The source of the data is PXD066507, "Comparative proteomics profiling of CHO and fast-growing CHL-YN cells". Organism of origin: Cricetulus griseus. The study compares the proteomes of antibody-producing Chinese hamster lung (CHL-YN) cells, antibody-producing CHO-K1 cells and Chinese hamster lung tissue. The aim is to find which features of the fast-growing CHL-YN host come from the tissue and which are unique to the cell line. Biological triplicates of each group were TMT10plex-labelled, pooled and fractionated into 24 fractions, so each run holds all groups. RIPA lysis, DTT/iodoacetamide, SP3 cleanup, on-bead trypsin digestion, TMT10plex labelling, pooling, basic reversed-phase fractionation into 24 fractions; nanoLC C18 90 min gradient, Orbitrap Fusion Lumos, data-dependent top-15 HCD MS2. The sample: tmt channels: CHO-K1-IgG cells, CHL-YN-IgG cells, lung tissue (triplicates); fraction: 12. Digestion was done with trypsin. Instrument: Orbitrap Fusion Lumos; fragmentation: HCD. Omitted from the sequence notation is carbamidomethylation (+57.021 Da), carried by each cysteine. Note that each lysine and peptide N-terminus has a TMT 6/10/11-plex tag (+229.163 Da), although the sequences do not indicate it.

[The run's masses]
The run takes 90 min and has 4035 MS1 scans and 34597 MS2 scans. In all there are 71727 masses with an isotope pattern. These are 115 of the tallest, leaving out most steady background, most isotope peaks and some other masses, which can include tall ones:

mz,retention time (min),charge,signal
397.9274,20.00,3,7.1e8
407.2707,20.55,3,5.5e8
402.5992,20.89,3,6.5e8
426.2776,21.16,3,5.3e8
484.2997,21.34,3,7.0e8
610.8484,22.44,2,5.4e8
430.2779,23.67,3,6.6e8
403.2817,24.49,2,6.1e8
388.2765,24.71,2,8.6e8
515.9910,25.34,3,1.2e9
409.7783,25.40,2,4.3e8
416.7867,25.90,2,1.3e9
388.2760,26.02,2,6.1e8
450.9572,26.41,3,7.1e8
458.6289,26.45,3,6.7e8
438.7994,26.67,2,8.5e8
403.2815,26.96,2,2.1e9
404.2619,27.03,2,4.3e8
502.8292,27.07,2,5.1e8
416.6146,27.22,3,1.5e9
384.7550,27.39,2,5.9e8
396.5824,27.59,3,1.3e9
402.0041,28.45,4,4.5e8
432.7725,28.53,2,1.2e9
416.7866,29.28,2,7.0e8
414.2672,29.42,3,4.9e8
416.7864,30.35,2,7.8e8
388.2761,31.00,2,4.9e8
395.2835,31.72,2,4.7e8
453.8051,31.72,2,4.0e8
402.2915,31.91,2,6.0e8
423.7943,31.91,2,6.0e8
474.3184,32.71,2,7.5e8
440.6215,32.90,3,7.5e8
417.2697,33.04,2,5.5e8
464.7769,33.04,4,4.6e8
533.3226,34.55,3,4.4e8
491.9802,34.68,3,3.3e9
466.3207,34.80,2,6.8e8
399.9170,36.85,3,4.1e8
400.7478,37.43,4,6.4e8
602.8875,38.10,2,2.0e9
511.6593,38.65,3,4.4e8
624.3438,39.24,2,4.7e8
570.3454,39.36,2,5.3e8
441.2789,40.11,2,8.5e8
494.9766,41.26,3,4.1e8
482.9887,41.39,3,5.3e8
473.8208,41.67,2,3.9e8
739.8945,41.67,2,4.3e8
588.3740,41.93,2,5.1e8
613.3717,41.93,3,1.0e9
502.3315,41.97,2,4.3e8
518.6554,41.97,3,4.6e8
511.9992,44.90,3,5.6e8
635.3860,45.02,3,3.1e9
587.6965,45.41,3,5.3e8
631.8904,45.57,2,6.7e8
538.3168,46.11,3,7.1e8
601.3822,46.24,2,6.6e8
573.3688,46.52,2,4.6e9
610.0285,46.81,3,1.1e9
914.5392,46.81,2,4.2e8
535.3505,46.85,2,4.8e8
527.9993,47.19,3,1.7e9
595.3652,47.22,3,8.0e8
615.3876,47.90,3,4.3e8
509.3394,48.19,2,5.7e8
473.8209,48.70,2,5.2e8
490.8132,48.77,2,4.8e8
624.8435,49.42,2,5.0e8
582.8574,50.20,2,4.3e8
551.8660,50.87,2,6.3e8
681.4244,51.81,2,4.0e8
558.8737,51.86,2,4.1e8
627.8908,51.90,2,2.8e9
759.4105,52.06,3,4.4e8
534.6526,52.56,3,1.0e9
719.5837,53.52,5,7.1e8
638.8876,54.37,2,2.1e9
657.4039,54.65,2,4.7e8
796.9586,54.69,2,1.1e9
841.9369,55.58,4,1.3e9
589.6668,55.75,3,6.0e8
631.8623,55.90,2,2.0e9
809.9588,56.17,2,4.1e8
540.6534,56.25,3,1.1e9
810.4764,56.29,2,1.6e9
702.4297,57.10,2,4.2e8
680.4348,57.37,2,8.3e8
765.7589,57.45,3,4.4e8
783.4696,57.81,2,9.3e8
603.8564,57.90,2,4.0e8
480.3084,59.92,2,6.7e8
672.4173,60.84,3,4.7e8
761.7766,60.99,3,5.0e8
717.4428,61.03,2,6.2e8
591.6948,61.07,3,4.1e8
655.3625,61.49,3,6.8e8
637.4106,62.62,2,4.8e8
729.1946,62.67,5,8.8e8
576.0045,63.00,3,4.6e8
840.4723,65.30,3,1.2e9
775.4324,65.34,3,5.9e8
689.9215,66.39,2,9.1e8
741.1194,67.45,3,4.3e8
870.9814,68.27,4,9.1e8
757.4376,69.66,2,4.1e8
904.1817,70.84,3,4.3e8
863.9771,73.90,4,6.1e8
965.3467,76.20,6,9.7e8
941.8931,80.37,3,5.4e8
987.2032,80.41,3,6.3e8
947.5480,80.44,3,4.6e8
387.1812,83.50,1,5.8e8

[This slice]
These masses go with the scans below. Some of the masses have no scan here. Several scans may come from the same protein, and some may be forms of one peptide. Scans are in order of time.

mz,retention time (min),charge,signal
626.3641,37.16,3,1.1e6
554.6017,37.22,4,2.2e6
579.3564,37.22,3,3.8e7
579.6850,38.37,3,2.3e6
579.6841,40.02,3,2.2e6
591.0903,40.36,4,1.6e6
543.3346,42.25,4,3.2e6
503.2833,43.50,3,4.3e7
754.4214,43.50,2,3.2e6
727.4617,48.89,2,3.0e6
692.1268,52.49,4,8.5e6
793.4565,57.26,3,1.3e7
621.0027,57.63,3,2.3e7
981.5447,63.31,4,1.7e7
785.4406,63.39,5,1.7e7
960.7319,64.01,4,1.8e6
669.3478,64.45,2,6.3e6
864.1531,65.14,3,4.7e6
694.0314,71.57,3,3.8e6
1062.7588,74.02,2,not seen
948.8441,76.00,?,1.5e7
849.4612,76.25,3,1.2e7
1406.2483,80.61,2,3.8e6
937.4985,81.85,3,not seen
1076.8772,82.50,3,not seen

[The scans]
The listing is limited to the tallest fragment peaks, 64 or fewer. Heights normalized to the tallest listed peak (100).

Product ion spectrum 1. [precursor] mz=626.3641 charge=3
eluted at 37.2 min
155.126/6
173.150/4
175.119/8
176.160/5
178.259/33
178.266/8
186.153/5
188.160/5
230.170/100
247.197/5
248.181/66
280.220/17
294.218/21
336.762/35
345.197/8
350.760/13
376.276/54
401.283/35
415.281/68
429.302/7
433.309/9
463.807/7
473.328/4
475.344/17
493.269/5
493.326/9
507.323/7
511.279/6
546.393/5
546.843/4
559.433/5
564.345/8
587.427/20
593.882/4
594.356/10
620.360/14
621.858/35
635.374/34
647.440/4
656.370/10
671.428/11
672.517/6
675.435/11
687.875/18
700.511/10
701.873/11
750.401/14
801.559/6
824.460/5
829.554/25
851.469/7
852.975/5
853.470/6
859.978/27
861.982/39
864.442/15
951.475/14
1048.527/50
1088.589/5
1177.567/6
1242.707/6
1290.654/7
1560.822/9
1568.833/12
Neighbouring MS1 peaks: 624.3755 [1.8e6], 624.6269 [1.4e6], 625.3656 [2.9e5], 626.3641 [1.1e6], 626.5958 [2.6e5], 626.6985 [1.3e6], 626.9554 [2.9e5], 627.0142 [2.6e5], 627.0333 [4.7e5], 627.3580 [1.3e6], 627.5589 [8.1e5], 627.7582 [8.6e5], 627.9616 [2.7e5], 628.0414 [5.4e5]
Fragment matches: {"cleaved tag": 230.170, "b3++": 415.281, "y1": 376.276, "y7": 1048.527, "b7++": 621.858, "y3": 635.374, "b3": 829.554, "b1++": 294.218, "b1": 587.427, "y2": 475.344, "y5": 864.442, "precursor-H2O+++": 620.360, "y4": 750.401, "y6": 951.475, "b2++": 350.760, "b8++": 701.873, "b2": 700.511, "b6++": 564.345, "b5++": 507.323, "b4++": 463.807, "y9": 1290.654, "a3": 801.559, "b7": 1242.707, "a2": 672.517, "y8": 1177.567, "a1": 559.433}
Top candidate: KIEPSNDCVK (99%)
Source protein: Nucleolar protein 8 (Nol8, G3HP25)

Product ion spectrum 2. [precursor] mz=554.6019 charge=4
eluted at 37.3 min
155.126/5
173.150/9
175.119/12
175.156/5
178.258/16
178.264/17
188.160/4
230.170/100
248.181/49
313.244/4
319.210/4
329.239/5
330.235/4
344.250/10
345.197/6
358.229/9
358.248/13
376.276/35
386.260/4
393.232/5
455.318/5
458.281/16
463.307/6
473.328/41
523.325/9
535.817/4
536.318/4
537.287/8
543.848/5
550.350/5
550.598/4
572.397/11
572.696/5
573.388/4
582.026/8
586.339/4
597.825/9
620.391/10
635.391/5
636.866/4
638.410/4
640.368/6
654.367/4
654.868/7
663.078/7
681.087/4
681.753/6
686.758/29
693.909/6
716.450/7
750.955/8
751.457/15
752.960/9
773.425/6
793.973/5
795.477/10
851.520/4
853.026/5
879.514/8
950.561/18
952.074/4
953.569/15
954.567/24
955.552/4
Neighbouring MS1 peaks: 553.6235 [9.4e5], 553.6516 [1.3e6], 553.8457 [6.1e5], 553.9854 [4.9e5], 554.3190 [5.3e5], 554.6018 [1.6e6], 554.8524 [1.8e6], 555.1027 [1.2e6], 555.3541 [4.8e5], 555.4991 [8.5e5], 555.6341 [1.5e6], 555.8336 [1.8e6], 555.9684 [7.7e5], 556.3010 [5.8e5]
Fragment matches: {"cleaved tag": 230.170, "y2": 473.328, "y1": 376.276, "b2++": 358.248, "b1": 358.229, "y9++": 750.955, "y2-H2O": 455.318, "precursor-NH3++++": 550.350, "precursor-NH3++++ 13C": 550.598, "a1": 330.235, "b6++": 586.339, "b7++": 636.866, "b5++ 13C": 536.318, "y6++": 573.388, "b5++": 535.817}
Top candidate: QKPEETTLKPK (99%)
Source protein: Nucleolar protein 8 (Nol8, G3HP25)

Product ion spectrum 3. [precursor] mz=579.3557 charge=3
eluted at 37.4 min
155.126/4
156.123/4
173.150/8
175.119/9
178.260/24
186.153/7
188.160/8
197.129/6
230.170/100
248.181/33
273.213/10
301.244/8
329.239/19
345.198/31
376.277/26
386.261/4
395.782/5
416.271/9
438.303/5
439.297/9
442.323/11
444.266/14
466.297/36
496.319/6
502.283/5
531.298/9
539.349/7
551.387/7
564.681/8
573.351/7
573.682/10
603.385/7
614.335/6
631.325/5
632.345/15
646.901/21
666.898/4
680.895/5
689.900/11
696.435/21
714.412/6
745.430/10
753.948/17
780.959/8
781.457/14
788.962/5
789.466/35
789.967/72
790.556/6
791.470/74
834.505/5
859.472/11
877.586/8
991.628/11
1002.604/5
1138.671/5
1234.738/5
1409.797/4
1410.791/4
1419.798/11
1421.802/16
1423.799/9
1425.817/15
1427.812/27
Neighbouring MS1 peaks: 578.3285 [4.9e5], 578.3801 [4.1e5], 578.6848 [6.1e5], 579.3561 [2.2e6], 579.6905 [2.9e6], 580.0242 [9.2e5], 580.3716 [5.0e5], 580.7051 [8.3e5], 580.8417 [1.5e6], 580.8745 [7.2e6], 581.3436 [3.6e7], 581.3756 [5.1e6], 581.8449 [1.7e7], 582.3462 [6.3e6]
Fragment matches: {"cleaved tag": 230.170, "b1": 345.198, "y1": 376.277, "y9++": 696.435, "y8++": 646.901, "b4": 632.345, "b2": 444.266, "b6": 859.472, "y5": 991.628, "b5": 745.430, "precursor-NH3+++": 573.682, "a2": 416.271, "b3": 531.298, "y4++": 439.297, "y4": 877.586, "y7++": 603.385, "precursor-H2O+++": 573.351, "y5++": 496.319, "b4-H2O": 614.335, "y3": 790.556, "y3++": 395.782, "b9++": 680.895}
Top candidate: DVSTLNSGKK (99%)
Source protein: Dolichyl-diphosphooligosaccharide--protein glycosyltransferase subunit 1 (Rpn1, G3HID0)

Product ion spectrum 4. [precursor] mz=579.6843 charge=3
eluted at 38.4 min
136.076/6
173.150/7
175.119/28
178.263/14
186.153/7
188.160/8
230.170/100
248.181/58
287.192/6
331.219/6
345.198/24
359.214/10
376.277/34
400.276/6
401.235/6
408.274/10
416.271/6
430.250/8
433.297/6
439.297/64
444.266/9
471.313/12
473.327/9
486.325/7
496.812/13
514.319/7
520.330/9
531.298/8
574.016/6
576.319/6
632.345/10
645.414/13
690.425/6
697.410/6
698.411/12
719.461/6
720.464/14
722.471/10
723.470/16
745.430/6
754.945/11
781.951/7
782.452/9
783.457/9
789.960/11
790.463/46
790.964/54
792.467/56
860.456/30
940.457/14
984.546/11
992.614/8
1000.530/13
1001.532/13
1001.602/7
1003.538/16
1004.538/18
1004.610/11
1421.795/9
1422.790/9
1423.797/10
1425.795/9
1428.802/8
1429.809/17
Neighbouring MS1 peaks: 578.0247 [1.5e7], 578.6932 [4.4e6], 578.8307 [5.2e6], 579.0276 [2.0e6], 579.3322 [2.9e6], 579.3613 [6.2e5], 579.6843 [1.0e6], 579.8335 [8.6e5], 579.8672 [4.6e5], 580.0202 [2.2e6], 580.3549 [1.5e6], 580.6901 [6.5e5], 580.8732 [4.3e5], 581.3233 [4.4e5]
Compared with scan 3, the neutral mass is about 0.99 Da heavier. Shared peaks include scan 3's b1, b2, b3, b4, b5, y1 and y4++. Shifted by that mass, divided by the ion's charge: scan 3's b6 to 860.456, y5 to 992.614, y5++ to 496.812.
Fragment matches: {"cleaved tag": 230.170, "y4++": 439.297, "y1": 376.277, "b6": 860.456, "b1": 345.198, "y5++": 496.812, "b4": 632.345, "b2": 444.266, "b3": 531.298, "y5": 992.614, "b5": 745.430, "a2": 416.271}
Top candidate: DVSTLN(deam)SGKK (95%)
Source protein: Dolichyl-diphosphooligosaccharide--protein glycosyltransferase subunit 1 (Rpn1, G3HID0)

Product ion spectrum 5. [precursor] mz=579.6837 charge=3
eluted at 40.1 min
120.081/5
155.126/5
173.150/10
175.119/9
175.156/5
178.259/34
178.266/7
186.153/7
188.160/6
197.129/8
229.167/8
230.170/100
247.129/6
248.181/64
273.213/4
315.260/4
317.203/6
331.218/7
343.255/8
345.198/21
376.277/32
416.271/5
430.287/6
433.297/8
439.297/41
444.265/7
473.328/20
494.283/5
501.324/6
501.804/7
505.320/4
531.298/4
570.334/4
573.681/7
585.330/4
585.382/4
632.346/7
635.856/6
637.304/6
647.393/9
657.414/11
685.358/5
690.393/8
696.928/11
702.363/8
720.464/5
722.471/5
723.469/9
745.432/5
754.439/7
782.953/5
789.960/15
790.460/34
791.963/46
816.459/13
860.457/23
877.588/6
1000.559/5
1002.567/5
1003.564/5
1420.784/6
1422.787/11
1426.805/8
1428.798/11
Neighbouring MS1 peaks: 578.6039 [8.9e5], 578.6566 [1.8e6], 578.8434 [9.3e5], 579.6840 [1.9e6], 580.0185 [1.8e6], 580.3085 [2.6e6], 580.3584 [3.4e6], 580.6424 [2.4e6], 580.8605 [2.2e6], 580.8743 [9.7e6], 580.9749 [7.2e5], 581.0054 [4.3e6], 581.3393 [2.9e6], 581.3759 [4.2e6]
The same precursor as scan 4, but 2 min later. Shared peaks include scan 4's b1, b2, b3, b4, b5, b6, y1 and y4++.
Fragment matches: {"cleaved tag": 230.170, "y4++": 439.297, "y1": 376.277, "b6": 860.457, "b1": 345.198, "y9++": 696.928, "y8++": 647.393, "precursor-H2O+++": 573.681, "b2": 444.265, "b4": 632.346, "y4": 877.588, "a1": 317.203, "a2": 416.271, "b5": 745.432, "b3": 531.298}
Top candidate: DVSTLN(deam)SGKK (98%)
Source protein: Dolichyl-diphosphooligosaccharide--protein glycosyltransferase subunit 1 (Rpn1, G3HID0)

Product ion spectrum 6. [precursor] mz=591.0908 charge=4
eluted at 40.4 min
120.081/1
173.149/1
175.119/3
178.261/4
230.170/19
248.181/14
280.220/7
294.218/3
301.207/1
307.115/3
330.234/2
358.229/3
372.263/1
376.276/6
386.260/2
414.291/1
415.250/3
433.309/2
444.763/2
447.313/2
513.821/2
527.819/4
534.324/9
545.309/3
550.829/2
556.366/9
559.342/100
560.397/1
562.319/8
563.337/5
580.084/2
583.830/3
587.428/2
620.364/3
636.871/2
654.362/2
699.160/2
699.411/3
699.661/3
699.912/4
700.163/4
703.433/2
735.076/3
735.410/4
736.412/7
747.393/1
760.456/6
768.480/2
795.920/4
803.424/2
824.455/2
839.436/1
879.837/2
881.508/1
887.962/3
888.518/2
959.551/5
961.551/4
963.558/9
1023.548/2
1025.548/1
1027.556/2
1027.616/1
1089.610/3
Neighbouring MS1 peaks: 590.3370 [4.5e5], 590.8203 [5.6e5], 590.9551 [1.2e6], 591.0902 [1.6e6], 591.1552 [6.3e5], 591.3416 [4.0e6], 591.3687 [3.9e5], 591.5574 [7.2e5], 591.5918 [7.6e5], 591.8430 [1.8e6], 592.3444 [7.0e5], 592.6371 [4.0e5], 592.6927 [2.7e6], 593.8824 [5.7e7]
Fragment matches: {"cleaved tag": 230.170, "b7++": 563.337, "b6++": 527.819, "y12++": 795.920, "b1++": 294.218, "y14++": 887.962, "y7++": 545.309, "y1": 175.119, "y7": 1089.610, "b3++": 386.260, "b8++": 636.871, "b1": 587.428, "y9++": 654.362, "immonium F": 120.081, "y13++": 839.436, "y11++": 747.393}
Top candidate: KPSPGEAFPEKETTR (90%)
Source protein: Nucleolar protein 8 (Nol8, G3HP25)

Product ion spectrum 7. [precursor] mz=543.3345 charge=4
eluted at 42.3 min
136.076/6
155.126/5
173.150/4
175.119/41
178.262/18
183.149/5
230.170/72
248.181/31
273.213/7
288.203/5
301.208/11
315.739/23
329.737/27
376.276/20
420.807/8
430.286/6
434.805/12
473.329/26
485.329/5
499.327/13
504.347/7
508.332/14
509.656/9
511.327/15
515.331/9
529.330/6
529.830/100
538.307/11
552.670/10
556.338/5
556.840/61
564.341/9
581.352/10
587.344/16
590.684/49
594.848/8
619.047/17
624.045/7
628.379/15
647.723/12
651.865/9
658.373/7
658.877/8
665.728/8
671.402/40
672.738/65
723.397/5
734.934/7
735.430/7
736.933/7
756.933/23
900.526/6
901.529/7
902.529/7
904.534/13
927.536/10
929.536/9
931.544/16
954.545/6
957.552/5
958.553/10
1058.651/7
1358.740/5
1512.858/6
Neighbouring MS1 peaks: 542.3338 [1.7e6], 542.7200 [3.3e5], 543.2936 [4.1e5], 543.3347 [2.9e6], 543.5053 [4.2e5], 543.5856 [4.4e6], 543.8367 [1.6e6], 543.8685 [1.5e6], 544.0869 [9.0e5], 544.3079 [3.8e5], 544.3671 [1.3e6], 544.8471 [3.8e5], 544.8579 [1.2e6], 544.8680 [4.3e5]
Fragment matches: {"y7++": 529.830, "cleaved tag": 230.170, "b6++": 556.840, "b10+++": 590.684, "y1": 175.119, "b2++": 329.737, "y11++": 756.933, "y8++": 587.344, "b11+++": 628.379, "b5++": 499.327, "b4++": 434.805, "b1": 301.208, "b9+++": 552.670, "y9++": 651.865, "b8+++": 509.656, "y4": 515.331, "y12+++": 624.045, "y7": 1058.651, "a1": 273.213, "internal-GKEN": 658.373, "y11": 1512.858, "y2": 288.203}
Top candidate: AKPIEN(deam)GKENIIR (99%)
Source protein: Protein misato homolog 1 (Msto1, A0A9J7F651)

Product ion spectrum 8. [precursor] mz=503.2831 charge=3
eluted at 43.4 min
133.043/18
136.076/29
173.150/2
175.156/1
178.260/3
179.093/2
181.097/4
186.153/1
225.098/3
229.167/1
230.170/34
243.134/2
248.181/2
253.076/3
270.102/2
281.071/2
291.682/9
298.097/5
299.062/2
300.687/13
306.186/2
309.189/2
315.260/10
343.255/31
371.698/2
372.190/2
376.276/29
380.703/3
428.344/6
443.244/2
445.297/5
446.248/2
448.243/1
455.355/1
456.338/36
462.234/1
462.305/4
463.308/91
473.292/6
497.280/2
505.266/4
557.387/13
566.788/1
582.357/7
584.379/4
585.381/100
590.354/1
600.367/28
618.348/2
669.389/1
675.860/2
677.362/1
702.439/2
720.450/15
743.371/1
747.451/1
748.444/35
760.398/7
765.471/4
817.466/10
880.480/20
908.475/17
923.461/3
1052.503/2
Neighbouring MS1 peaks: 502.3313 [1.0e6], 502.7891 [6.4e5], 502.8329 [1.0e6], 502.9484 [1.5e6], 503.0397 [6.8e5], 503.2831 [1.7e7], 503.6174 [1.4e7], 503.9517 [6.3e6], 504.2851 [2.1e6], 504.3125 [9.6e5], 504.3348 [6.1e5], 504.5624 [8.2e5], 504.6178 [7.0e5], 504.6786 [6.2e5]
Fragment matches: {"b3": 585.381, "y2": 463.308, "b2": 456.338, "b4": 748.444, "cleaved tag": 230.170, "b1": 343.255, "y1": 376.276, "immonium Y": 136.076, "y3": 600.367, "a5": 880.480, "immonium C(cam)": 133.043, "b5": 908.475, "a4": 720.450, "y3++": 300.687, "a3": 557.387, "a1": 315.260, "y3-H2O++": 291.682, "y4": 760.398, "y3-H2O": 582.357, "a2": 428.344, "y2-H2O": 445.297, "internal-CH": 298.097, "y5": 923.461, "y4++": 380.703, "internal-HS": 225.098, "internal-IE": 243.134, "y6": 1052.503, "precursor-H2O+++": 497.280, "internal-CH-CO": 270.102, "y4-H2O++": 371.698, "y4-NH3++": 372.190, "y4-NH3": 743.371, "b7++": 566.788, "y5++": 462.234}
Top candidate: LIEYCHSK (99%)
Source protein: Aldose reductase-related protein 2 (AKR1B8, O08782)

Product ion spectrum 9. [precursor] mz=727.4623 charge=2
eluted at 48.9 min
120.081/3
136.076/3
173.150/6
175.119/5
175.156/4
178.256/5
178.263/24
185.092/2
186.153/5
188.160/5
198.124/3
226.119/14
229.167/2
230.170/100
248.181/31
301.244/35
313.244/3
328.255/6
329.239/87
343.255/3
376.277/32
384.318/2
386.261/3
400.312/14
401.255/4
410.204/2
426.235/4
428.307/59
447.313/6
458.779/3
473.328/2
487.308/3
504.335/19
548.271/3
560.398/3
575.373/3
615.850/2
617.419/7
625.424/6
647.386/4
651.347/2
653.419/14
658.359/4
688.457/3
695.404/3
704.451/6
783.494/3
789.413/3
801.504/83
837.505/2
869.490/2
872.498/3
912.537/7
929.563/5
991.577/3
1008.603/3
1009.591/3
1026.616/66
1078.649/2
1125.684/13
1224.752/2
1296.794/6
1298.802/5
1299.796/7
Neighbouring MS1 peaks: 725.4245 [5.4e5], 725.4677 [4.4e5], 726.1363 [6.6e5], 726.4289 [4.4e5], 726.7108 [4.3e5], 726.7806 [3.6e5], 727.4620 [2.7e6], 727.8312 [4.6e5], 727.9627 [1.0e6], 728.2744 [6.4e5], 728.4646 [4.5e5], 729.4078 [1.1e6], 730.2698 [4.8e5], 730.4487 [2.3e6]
Fragment matches: {"cleaved tag": 230.170, "b1": 329.239, "y5": 801.504, "y7": 1026.616, "b2": 428.307, "a1": 301.244, "y1": 376.277, "y2": 504.335, "b4": 653.419, "a2": 400.312, "internal-PQ": 226.119, "y8": 1125.684, "y3": 617.419, "y6-NH3": 912.537, "y4": 704.451, "a4": 625.424, "y6": 929.563, "y5++": 401.255, "internal-QPSL": 426.235, "internal-PQ-CO": 198.124, "y7-NH3": 1009.591, "y2-NH3": 487.308, "y7-H2O": 1008.603, "y5-H2O": 783.494, "internal-PS": 185.092, "b8": 1078.649, "internal-PQPSLQ": 651.347, "internal-PQPS": 410.204, "b6": 837.505}
Top candidate: VVPQPSLQK (99%)
Source protein: Protein transport protein Sec24B isoform X2 (Sec24b, A0A9J7J6I2)

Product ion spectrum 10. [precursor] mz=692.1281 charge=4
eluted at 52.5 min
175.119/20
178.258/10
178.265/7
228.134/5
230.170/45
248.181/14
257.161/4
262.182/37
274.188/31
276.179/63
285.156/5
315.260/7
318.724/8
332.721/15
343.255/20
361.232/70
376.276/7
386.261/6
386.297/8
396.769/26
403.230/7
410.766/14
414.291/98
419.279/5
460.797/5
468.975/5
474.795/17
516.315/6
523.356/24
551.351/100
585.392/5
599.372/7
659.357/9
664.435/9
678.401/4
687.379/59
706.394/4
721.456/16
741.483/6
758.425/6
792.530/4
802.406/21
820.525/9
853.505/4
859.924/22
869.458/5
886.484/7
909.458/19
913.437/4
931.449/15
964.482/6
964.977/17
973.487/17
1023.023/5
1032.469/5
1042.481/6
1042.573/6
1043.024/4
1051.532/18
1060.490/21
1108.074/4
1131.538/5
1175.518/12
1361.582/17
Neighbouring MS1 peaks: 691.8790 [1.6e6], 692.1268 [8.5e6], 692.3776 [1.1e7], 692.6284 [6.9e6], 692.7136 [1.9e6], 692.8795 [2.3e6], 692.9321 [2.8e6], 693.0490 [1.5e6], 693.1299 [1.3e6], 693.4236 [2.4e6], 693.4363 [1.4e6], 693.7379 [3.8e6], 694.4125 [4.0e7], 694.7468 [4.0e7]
Fragment matches: {"b3": 551.351, "b2": 414.291, "b5++": 361.232, "b3++": 276.179, "y6": 687.379, "cleaved tag": 230.170, "y2": 274.188, "a3": 523.356, "y13++": 859.924, "y7": 802.406, "y9": 1060.490, "b1": 343.255, "y1": 175.119, "y14++": 909.458, "y17++": 1051.532, "b7++": 474.795, "y12": 1361.582, "y15-NH3++": 964.977, "y15++": 973.487, "b5": 721.456, "b4++": 332.721, "y8": 931.449, "b6++": 410.766, "y10": 1175.518, "internal-KGED": 659.357, "b4": 664.435, "b6": 820.525, "a2": 386.297, "y3": 403.230, "a1": 315.260, "y9-H2O": 1042.481, "y4": 516.315, "y15-H2O++": 964.482, "internal-GVQ": 285.156, "internal-QVK": 585.392, "y16++": 1023.023, "internal-VQ": 228.134, "b9+++": 468.975, "y18++": 1108.074, "b12++": 853.505, "y2-NH3": 257.161, "a6": 792.530, "y17-NH3++": 1043.024, "y8-H2O": 913.437}
Top candidate: LAHLGVQVKGEDEEDGNLEVR (99%)
Source protein: Dolichyl-diphosphooligosaccharide--protein glycosyltransferase subunit 1 (Rpn1, G3HID0)

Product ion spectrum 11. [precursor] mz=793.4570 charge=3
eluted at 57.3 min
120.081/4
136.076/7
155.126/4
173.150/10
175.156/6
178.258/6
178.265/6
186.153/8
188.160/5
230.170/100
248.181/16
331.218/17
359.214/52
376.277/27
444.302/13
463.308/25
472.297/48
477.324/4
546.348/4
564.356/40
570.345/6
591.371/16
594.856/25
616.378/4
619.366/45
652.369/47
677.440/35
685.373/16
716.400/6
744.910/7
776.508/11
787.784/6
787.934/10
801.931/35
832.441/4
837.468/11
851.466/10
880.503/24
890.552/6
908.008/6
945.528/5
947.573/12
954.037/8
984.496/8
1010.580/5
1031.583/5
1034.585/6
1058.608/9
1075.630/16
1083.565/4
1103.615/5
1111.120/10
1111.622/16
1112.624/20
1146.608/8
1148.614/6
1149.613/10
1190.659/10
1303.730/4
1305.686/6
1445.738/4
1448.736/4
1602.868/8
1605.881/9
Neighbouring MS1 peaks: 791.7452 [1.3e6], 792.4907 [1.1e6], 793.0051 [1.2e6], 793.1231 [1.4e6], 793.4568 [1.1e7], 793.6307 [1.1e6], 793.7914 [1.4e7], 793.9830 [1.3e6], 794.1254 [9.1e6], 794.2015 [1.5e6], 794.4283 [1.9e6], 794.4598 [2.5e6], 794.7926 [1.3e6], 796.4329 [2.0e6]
Fragment matches: {"cleaved tag": 230.170, "b1": 359.214, "b2": 472.297, "b7++": 652.369, "b3": 619.366, "y3": 564.356, "y4": 677.440, "b10++": 801.931, "y1": 376.277, "y2": 463.308, "b6++": 594.856, "y12++": 880.503, "a1": 331.218, "y8": 1075.630, "internal-PKDD": 685.373, "a3": 591.371, "a2": 444.302, "y7": 947.573, "y5": 776.508, "b11++": 851.466, "y9": 1190.659, "y8-NH3": 1058.608, "b10": 1602.868, "y13++": 954.037, "b9++": 744.910, "b12++": 908.008, "b8++": 716.400, "precursor-NH3+++": 787.784, "y6": 890.552, "internal-PKD": 570.345, "y10": 1305.686, "y13-NH3++": 945.528, "y14++": 1010.580, "b7": 1303.730, "y3-H2O": 546.348, "immonium F": 120.081}
Top candidate: ELFPKDDQGNVLTSK (99%)
Source protein: Aldose reductase-related protein 2 (AKR1B8, O08782)

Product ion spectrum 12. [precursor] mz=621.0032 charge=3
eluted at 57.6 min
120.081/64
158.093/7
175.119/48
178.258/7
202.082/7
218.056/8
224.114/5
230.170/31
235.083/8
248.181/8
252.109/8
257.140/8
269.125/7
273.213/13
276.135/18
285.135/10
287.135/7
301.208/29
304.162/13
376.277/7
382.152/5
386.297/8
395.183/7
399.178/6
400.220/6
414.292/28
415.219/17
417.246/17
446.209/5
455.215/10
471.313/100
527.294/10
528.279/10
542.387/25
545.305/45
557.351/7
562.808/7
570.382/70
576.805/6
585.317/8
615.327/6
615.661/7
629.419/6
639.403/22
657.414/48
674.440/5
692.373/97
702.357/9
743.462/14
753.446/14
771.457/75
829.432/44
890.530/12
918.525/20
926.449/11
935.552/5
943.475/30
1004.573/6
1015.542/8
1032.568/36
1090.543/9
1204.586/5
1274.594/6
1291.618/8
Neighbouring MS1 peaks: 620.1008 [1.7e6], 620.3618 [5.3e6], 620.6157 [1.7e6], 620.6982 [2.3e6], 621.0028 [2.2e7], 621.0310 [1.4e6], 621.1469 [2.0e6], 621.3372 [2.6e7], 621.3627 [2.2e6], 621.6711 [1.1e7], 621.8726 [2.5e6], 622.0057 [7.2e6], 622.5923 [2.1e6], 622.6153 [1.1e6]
Fragment matches: {"b3": 471.313, "y5": 692.373, "b6": 771.457, "b4": 570.382, "immonium F": 120.081, "y1": 175.119, "b5": 657.414, "y4": 545.305, "y6": 829.432, "b8": 1032.568, "cleaved tag": 230.170, "y7": 943.475, "b1": 301.208, "b2": 414.292, "a4": 542.387, "b5-H2O": 639.403, "b7": 918.525, "internal-FQ": 276.135, "y3": 417.246, "y6++": 415.219, "a6": 743.462, "b6-H2O": 753.446, "a1": 273.213, "y2": 304.162, "a7": 890.530, "y7-NH3": 926.449, "internal-HF": 285.135, "y4-H2O": 527.294, "y4-NH3": 528.279, "y8": 1090.543, "y10": 1291.618, "b8-NH3": 1015.542, "internal-HF-CO": 257.140, "b9++": 585.317, "internal-NH": 252.109, "a2": 386.297, "y2-NH3": 287.135, "precursor-NH3+++ 13C": 615.661, "y1-NH3": 158.093, "internal-SN": 202.082, "internal-FNH": 399.178, "a8": 1004.573, "y3-NH3": 400.220, "y10-NH3": 1274.594, "a5": 629.419, "b9-NH3++": 576.805, "precursor-NH3+++": 615.327, "y9": 1204.586, "internal-NH-CO": 224.114}
Top candidate: ALGVSNFNHFQIER (99%)
Source protein: Aldose reductase-related protein 2 (AKR1B8, O08782)

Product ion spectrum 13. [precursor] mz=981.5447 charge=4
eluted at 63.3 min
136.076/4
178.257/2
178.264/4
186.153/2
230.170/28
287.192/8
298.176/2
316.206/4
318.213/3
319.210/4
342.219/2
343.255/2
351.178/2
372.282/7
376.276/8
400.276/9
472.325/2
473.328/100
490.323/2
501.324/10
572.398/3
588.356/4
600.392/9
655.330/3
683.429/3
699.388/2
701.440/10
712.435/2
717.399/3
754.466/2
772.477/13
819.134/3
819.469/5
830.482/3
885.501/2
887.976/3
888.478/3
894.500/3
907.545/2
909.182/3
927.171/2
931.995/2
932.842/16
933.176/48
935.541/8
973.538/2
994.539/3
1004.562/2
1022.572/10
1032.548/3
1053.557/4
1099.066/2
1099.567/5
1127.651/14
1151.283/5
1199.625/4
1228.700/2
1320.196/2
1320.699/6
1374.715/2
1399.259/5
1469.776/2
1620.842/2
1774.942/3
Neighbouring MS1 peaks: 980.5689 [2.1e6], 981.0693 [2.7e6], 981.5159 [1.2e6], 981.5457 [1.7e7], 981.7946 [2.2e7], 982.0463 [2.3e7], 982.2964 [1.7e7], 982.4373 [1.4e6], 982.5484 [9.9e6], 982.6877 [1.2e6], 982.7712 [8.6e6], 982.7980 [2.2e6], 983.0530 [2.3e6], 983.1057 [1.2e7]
Fragment matches: {"y2": 473.328, "b22+++ 13C": 933.176, "cleaved tag": 230.170, "b22+++": 932.842, "y8": 1127.651, "b6": 772.477, "b8": 1022.572, "b3": 501.324, "b5": 701.440, "b4": 600.392, "b2": 400.276, "b7": 935.541, "y1": 376.276, "b1": 287.192, "a2": 372.282, "b19+++ 13C": 819.469, "immonium Y": 136.076, "y3": 588.356, "y4": 717.399, "a4": 572.398, "b5-H2O": 683.429, "b19+++": 819.134, "b21+++": 894.500, "y5": 830.482, "internal-PSLLED": 655.330, "b8-H2O": 1004.562, "b6-H2O": 754.466, "y4-H2O": 699.388, "internal-PWAK": 712.435, "internal-SPL": 298.176, "a7": 907.545}
Top candidate: GITVTAYSPLGSPNRPWAKPEDPSLLEDPK (99%)
Source protein: Aldose reductase-related protein 2 (AKR1B8, O08782)

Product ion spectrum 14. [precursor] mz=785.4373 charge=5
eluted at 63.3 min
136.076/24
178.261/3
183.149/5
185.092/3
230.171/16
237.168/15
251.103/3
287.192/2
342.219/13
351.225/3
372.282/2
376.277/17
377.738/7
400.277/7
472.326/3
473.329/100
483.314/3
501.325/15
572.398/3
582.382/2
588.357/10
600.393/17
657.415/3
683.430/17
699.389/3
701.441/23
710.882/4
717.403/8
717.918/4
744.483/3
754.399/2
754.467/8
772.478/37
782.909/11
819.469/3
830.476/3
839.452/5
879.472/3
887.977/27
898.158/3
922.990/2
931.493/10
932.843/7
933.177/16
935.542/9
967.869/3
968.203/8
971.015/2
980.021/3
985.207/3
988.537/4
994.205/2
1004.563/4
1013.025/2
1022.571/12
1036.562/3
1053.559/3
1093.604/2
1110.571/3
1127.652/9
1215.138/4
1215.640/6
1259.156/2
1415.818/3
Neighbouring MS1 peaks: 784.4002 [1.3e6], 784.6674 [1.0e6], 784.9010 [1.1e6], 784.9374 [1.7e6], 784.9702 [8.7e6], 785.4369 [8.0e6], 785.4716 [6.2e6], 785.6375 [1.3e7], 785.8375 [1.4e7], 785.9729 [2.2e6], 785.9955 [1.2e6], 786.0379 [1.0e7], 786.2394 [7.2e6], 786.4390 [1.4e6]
Same neutral mass as scan 13, in a different charge state and at about the same time. The peaks in common include that scan's b8, b22+++, y1, y2, y3, y4, y5 and y8.
Fragment matches: {"y2": 473.329, "b6": 772.478, "immonium Y": 136.076, "b5": 701.441, "y1": 376.277, "b4": 600.393, "b5-H2O": 683.430, "b22+++ 13C": 933.177, "cleaved tag": 230.171, "b3": 501.325, "y2++": 237.168, "b8": 1022.571, "y3": 588.357, "b7": 935.542, "y8": 1127.652, "y4": 717.403, "b6-H2O": 754.467, "y22+++ 13C": 968.203, "b22+++": 932.843, "b2": 400.277, "b8-H2O": 1004.563, "y5": 830.476, "a6": 744.483, "a4": 572.398, "internal-YS": 251.103, "y22+++": 967.869, "y4-H2O": 699.389, "b3-H2O": 483.314, "internal-SP": 185.092, "a2": 372.282, "b1": 287.192, "b24+++": 994.205, "b4-H2O": 582.382}
Top candidate: GITVTAYSPLGSPNRPWAKPEDPSLLEDPK (99%)
Source protein: Aldose reductase-related protein 2 (AKR1B8, O08782)

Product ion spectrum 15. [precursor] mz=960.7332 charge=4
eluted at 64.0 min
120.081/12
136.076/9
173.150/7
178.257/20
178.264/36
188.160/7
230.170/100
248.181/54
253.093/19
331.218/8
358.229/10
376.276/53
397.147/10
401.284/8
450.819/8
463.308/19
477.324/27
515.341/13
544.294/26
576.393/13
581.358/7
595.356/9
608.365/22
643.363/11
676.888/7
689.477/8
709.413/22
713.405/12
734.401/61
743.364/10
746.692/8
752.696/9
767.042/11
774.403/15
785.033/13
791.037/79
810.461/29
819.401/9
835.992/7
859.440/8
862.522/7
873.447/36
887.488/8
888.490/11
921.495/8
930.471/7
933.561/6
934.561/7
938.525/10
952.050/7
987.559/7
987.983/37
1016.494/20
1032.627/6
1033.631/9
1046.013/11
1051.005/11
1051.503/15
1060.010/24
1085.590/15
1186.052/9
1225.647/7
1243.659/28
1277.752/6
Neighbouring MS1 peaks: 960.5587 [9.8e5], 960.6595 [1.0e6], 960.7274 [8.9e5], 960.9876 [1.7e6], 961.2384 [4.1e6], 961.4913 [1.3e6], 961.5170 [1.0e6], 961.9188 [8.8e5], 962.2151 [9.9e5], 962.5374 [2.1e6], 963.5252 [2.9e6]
Fragment matches: {"cleaved tag": 230.170, "b16+++": 791.037, "b8++": 734.401, "y1": 376.276, "b12++": 987.983, "b10++": 873.447, "y5": 810.461, "y9": 1243.659, "y2": 477.324, "b14++": 1060.010, "y3": 608.365, "y4": 709.413, "b13++": 1016.494, "internal-HD": 253.093, "b14-NH3++": 1051.503, "y7": 1085.590, "b5++": 515.341, "immonium F": 120.081, "b14-H2O++": 1051.005, "y6": 938.525, "internal-DGSH": 397.147, "b6++": 595.356, "immonium Y": 136.076, "b15+++": 752.696, "b16++": 1186.052, "b4++": 450.819, "b1": 331.218, "b3++": 401.284, "y6-NH3": 921.495, "b11++": 930.471, "b7++": 676.888, "y9-H2O": 1225.647}
Top candidate: TIKVECYDYDNDGSHDLIGTFQTTMTK (99%)
Source protein: Copine-3 (Cpne3, G3I9G3)
Apparently also in the isolation window: QADVMIVAGTLTNK (2+), giving b3 544.294, b4 643.363, b5 774.403, y6 862.522, b6 887.488, y7 933.561, y8 1032.627

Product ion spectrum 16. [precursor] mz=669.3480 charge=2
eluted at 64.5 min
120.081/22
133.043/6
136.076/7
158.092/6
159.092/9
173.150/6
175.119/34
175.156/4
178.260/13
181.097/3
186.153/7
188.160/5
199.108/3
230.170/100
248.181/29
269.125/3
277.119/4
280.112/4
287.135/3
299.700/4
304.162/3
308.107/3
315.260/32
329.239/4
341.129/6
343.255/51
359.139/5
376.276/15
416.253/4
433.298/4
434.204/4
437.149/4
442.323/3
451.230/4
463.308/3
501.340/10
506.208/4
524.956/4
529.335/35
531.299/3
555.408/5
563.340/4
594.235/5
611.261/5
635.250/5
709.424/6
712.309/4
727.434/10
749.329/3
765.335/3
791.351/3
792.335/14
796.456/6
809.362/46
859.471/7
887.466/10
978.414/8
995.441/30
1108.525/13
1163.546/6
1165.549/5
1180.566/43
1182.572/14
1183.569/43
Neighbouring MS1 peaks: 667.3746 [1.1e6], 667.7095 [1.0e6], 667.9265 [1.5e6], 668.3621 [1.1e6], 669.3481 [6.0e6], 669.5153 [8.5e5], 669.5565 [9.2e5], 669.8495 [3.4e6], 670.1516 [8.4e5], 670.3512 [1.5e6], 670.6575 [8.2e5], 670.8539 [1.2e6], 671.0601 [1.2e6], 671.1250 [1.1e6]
Fragment matches: {"cleaved tag": 230.170, "b1": 343.255, "y6": 809.362, "b2": 529.335, "y1": 175.119, "a1": 315.260, "y7": 995.441, "immonium F": 120.081, "y6-NH3": 792.335, "b5": 887.466, "b4": 727.434, "a2": 501.340, "immonium W": 159.092, "y7-NH3": 978.414, "a5": 859.471, "internal-PTC-H2O": 341.129, "immonium C(cam)": 133.043, "b4-H2O": 709.424, "y1-NH3": 158.092, "internal-PTC": 359.139, "internal-PTCFE": 635.250, "y4-NH3": 594.235, "y4": 611.261, "internal-PTCF": 506.208, "y3-NH3": 434.204, "internal-CF-CO": 280.112, "y3": 451.230, "internal-CFE": 437.149, "internal-FE": 277.119, "y5": 712.309, "internal-CF": 308.107, "y6-H2O": 791.351, "y2-NH3": 287.135, "y2": 304.162, "internal-PT": 199.108, "internal-PT-H2O": 181.097}
Top candidate: LWPTCFER (99%)
Source protein: Aldose reductase-related protein 2 (AKR1B8, O08782)

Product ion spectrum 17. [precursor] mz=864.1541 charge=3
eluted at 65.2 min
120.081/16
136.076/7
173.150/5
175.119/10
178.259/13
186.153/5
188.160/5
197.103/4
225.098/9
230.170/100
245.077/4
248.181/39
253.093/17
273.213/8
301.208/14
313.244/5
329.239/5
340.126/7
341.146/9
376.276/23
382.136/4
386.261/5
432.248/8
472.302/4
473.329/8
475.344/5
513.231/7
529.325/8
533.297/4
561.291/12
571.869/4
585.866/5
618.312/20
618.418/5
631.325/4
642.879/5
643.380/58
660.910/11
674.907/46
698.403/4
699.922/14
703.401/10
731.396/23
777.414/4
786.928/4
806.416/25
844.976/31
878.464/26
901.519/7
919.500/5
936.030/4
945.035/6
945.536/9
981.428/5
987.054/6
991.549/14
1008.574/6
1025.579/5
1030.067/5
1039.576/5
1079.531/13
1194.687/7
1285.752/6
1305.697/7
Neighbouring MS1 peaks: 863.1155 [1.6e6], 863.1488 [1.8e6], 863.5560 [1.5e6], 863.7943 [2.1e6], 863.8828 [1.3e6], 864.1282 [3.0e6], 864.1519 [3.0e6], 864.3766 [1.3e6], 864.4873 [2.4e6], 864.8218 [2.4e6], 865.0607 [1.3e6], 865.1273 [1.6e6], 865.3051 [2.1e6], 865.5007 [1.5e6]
Fragment matches: {"cleaved tag": 230.170, "b7++": 643.380, "y7": 806.416, "immonium F": 120.081, "b8++": 699.922, "y9": 1079.531, "y1": 175.119, "b5++": 529.325, "y11": 1305.697, "b7": 1285.752, "y8": 919.500, "b1": 329.239, "b6++": 585.866, "b4++": 472.302}
Top candidate: VKQENLDLICIPTSFQAR (99%)
Source protein: Ribose-5-phosphate isomerase (Rpia, A0A8C2LY38)
Apparently also in the isolation window: AMEGIFIKPGADLSTSHDEL (3+), giving b2 432.248, y4 513.231, b3 561.291, b4 618.312, b5 731.396, b6 878.464, b7 991.549

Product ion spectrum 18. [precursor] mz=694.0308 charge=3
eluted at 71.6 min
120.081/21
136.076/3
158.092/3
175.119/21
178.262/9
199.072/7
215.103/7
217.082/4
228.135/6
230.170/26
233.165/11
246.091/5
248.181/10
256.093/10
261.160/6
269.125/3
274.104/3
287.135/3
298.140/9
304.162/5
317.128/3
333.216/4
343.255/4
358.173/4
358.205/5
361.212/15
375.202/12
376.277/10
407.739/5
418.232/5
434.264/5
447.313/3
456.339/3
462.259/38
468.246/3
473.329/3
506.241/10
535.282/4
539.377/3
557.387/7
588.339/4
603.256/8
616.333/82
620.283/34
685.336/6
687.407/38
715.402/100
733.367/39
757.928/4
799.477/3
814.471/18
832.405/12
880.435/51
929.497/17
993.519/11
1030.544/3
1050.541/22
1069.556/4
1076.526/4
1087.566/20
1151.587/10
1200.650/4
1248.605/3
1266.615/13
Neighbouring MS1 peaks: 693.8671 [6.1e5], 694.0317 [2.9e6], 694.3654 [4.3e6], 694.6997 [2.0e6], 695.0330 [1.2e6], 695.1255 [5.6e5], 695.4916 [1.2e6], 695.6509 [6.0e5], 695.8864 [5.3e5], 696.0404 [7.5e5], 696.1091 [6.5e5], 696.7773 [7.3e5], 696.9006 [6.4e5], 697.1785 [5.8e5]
Fragment matches: {"b5": 715.402, "b4": 616.333, "y7": 880.435, "y6": 733.367, "b2": 462.259, "a5": 687.407, "y5": 620.283, "cleaved tag": 230.170, "y9": 1050.541, "immonium F": 120.081, "y1": 175.119, "b9": 1087.566, "b6": 814.471, "b7": 929.497, "b1": 361.212, "y11": 1266.615, "y3": 375.202, "y8": 993.519, "internal-LF-CO": 233.165, "internal-DTG-H2O": 256.093, "y10": 1151.587, "y4": 506.241, "y5-NH3": 603.256, "internal-VD": 215.103, "internal-DT-H2O": 199.072, "internal-IN": 228.135, "internal-LF": 261.160, "internal-NM": 246.091, "a2": 434.264, "y2": 304.162, "a4": 588.339, "y3-NH3": 358.173, "b9-H2O": 1069.556, "b10": 1200.650, "a1": 333.216, "internal-DT": 217.082, "internal-NMA": 317.128, "b8": 1030.544, "y2-NH3": 287.135, "y11-H2O": 1248.605, "y1-NH3": 158.092, "internal-PGVVD": 468.246, "internal-DTG": 274.104}
Top candidate: MTPGVVDTGLFINMAER (99%)
Source protein: Ribose-5-phosphate isomerase (Rpia, A0A8C2LY38)

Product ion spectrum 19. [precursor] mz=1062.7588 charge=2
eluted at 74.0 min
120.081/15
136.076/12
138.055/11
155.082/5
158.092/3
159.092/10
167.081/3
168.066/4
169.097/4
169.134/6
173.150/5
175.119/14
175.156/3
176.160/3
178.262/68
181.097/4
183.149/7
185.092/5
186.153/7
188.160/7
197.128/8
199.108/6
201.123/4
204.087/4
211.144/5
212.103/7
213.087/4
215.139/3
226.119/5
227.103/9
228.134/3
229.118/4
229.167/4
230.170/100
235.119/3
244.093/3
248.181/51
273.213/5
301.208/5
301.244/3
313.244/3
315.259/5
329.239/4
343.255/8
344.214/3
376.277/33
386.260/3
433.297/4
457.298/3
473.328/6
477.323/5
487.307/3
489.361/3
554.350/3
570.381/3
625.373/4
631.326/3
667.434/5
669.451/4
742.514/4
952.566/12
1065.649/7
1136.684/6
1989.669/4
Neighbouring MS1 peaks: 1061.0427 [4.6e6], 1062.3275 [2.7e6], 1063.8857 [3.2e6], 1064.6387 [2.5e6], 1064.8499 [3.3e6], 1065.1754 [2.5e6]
Fragment matches: nothing assigned
Top candidate: no peptide assigned

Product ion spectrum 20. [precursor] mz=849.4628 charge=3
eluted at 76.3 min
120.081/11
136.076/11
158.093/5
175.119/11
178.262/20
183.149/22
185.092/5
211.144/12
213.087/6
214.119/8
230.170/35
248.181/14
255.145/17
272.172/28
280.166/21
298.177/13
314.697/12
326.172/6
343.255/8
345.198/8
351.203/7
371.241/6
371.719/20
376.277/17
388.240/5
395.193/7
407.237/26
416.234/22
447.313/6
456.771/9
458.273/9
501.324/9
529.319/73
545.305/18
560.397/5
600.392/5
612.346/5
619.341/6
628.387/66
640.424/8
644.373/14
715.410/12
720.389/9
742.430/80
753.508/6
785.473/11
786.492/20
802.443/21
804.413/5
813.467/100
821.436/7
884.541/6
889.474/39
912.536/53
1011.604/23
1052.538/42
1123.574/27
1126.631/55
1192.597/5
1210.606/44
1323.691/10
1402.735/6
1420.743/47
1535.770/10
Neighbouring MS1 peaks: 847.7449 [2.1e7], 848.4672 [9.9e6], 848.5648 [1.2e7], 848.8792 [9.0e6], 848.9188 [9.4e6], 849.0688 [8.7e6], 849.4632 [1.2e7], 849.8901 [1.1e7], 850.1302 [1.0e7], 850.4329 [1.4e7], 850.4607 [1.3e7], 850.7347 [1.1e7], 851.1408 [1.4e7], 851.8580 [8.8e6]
Fragment matches: {"b6": 813.467, "b5": 742.430, "b3": 529.319, "b4": 628.387, "b9": 1126.631, "b7": 912.536, "y14": 1420.743, "y12": 1210.606, "y10": 1052.538, "y9": 889.474, "cleaved tag": 230.170, "y2": 272.172, "y11": 1123.574, "b8": 1011.604, "internal-PL-CO": 183.149, "b2": 416.234, "internal-PLS-H2O": 280.166, "y8": 802.443, "y5": 545.305, "y2-NH3": 255.145, "y6": 644.373, "internal-PLS": 298.177, "internal-PL": 211.144, "y7": 715.410, "immonium Y": 136.076, "a6": 785.473, "y1": 175.119, "y15": 1535.770, "y13": 1323.691, "a3": 501.324, "y4": 458.273, "internal-VN": 214.119, "b1": 345.198, "a7": 884.541, "y3": 371.241, "y14-H2O": 1402.735, "internal-DP": 213.087, "internal-DPL": 326.172, "internal-DP-CO": 185.092, "a4": 600.392, "a2": 388.240, "y1-NH3": 158.093, "y12-H2O": 1192.597}
Top candidate: DALVNAVVDPLSAYSSAVSSVPR (99%)
Source protein: Protein transport protein Sec24B isoform X2 (Sec24b, A0A9J7J6I2)

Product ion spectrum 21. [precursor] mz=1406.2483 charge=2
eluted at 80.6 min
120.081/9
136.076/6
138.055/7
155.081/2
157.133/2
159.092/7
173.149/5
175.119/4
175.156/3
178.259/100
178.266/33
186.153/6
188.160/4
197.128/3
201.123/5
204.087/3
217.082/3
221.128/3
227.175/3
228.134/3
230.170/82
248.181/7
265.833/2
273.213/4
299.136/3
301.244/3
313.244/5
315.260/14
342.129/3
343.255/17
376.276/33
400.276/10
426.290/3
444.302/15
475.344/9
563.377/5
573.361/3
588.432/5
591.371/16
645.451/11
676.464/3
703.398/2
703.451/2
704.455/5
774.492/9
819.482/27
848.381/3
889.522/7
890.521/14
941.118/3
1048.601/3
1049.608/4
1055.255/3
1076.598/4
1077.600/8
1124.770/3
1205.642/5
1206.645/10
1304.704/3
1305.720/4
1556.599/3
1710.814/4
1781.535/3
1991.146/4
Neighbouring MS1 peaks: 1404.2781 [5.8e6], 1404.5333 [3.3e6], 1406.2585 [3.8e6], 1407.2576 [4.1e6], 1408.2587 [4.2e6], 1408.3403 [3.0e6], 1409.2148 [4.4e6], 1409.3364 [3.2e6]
Fragment matches: {"cleaved tag": 230.170, "y1": 376.276, "b5": 819.482, "b1": 343.255, "b3": 591.371, "b2": 444.302, "a1": 315.260, "b6": 890.521, "y4": 645.451, "b8 13C": 1206.645, "y5": 774.492, "y2": 475.344, "immonium F": 120.081, "b7 13C": 1077.600, "y6": 889.522, "immonium W": 159.092, "b4": 704.455, "a3": 563.377, "y3": 588.432, "b8": 1205.642, "a7 13C": 1049.608, "b7": 1076.598, "b2-H2O": 426.290, "b9": 1304.704, "a4": 676.464, "a7": 1048.601, "b3-H2O": 573.361}
Top candidate: ITFLDAWEVM(ox)EELVDEGLVK with an M+1 precursor (99%)
Source protein: Aldose reductase-related protein 2 (AKR1B8, O08782)

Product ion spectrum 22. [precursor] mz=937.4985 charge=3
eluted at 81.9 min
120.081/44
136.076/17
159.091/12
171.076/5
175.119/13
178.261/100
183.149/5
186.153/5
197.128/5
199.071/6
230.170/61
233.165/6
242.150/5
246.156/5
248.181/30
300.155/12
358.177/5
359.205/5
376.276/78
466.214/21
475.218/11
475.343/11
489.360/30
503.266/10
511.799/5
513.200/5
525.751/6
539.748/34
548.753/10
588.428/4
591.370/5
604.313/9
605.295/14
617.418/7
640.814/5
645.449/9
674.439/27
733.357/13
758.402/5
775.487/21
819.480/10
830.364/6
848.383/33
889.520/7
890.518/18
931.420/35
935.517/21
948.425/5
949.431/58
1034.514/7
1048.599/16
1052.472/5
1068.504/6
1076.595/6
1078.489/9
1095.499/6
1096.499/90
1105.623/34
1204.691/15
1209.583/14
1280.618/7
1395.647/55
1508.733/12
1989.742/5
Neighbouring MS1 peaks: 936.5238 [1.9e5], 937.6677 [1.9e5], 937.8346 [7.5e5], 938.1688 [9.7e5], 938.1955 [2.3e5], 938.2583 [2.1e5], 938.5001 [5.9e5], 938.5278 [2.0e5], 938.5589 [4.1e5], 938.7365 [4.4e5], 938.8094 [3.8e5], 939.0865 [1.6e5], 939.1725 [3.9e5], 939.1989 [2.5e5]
Fragment matches: {"y1": 376.276, "cleaved tag": 230.170, "immonium F": 120.081, "b6": 890.518, "a7": 1048.599, "immonium W": 159.091, "y2": 475.343, "b5": 819.480, "y4": 645.449, "y6": 889.520, "b7": 1076.595, "b3": 591.370, "y3": 588.428}
Top candidate: ITFLDAWEVM(ox)EELVDEGLVK (85%); or none of these (15%)
Source protein: Aldose reductase-related protein 2 (AKR1B8, O08782)

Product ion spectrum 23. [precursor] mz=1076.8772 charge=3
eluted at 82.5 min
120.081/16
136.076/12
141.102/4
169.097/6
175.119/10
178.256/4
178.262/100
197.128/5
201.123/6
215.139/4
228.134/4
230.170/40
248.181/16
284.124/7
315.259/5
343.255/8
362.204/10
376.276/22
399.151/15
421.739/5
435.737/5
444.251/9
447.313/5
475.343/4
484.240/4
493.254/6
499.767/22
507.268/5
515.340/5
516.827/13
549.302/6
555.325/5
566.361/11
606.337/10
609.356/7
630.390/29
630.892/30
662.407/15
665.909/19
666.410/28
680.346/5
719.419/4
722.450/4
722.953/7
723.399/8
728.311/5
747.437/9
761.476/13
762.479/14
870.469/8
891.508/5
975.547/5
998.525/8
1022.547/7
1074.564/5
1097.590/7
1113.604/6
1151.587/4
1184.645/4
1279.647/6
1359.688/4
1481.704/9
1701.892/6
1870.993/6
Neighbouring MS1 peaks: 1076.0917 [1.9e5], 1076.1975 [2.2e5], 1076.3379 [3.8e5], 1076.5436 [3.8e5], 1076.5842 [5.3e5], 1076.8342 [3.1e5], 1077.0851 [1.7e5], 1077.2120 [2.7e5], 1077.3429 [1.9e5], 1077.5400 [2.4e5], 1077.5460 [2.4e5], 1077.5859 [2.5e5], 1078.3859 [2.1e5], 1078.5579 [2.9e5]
Fragment matches: {"cleaved tag": 230.170, "b6++": 499.767, "immonium F": 120.081, "y1": 175.119, "y5": 606.337, "b4++": 362.204, "y13": 1481.704, "b1": 343.255, "b6": 998.525, "b5": 870.469, "b4": 723.399, "b7": 1097.590, "y9": 1022.547, "b3": 609.356, "y4": 493.254, "y11": 1279.647, "b7++": 549.302, "y8": 891.508, "b5++": 435.737, "b9++": 680.346, "a1": 315.259, "y10": 1151.587, "y6": 719.419, "b9": 1359.688}
Top candidate: IHENFQVFDFQLSDQEMATILGFNR (99%)
Source protein: Aldose reductase-related protein 2 (AKR1B8, O08782)

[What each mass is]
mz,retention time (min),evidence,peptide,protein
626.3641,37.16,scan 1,KIEPSNDCVK,Nol8
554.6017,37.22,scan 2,QKPEETTLKPK,Nol8
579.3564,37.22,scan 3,DVSTLNSGKK,Rpn1
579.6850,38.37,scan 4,DVSTLN(deam)SGKK,Rpn1
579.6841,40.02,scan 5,DVSTLN(deam)SGKK,Rpn1
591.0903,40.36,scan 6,KPSPGEAFPEKETTR,Nol8
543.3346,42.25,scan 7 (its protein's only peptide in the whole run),AKPIEN(deam)GKENIIR,Msto1 (rests on one peptide)
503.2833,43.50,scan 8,LIEYCHSK,AKR1B8
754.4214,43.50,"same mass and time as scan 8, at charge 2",LIEYCHSK,AKR1B8
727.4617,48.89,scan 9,VVPQPSLQK,Sec24b
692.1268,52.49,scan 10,LAHLGVQVKGEDEEDGNLEVR,Rpn1
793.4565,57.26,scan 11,ELFPKDDQGNVLTSK,AKR1B8
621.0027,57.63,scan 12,ALGVSNFNHFQIER,AKR1B8
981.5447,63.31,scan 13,GITVTAYSPLGSPNRPWAKPEDPSLLEDPK,AKR1B8
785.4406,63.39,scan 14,GITVTAYSPLGSPNRPWAKPEDPSLLEDPK,AKR1B8
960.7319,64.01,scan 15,TIKVECYDYDNDGSHDLIGTFQTTMTK,Cpne3
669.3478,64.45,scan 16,LWPTCFER,AKR1B8
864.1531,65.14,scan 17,VKQENLDLICIPTSFQAR,Rpia
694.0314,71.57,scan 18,MTPGVVDTGLFINMAER,Rpia
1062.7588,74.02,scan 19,unlabelled,-
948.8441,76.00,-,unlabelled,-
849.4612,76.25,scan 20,DALVNAVVDPLSAYSSAVSSVPR,Sec24b
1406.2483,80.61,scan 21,ITFLDAWEVM(ox)EELVDEGLVK with an M+1 precursor,AKR1B8
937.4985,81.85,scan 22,ITFLDAWEVM(ox)EELVDEGLVK,AKR1B8
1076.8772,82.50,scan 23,IHENFQVFDFQLSDQEMATILGFNR,AKR1B8

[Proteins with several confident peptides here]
- Scans 1, 2 and 6: 3 peptides of Nucleolar protein 8 (Nol8, G3HP25). These scans cover residues 401-410, 536-546 and 1089-1103 of its 1158 residues.
- Scans 3, 4, 5 and 10: 2 peptides of Dolichyl-diphosphooligosaccharide--protein glycosyltransferase subunit 1 (Rpn1, G3HID0). These scans cover residues 83-103 and 510-519 of its 609 residues.
- Scans 8, 11, 12, 13, 14, 16, 21, 22 and 23: 7 peptides of Aldose reductase-related protein 2 (AKR1B8, O08782). These scans cover residues 79-86, 121-169, 196-233 and 270-294 of its 316 residues.
- Scans 9 and 20: 2 peptides of Protein transport protein Sec24B isoform X2 (Sec24b, A0A9J7J6I2). These scans cover residues 1053-1075 and 1152-1160 of its 1281 residues.
- Scans 17 and 18: 2 peptides of Ribose-5-phosphate isomerase (Rpia, A0A8C2LY38). These scans cover residues 112-129 and 270-286 of its 303 residues.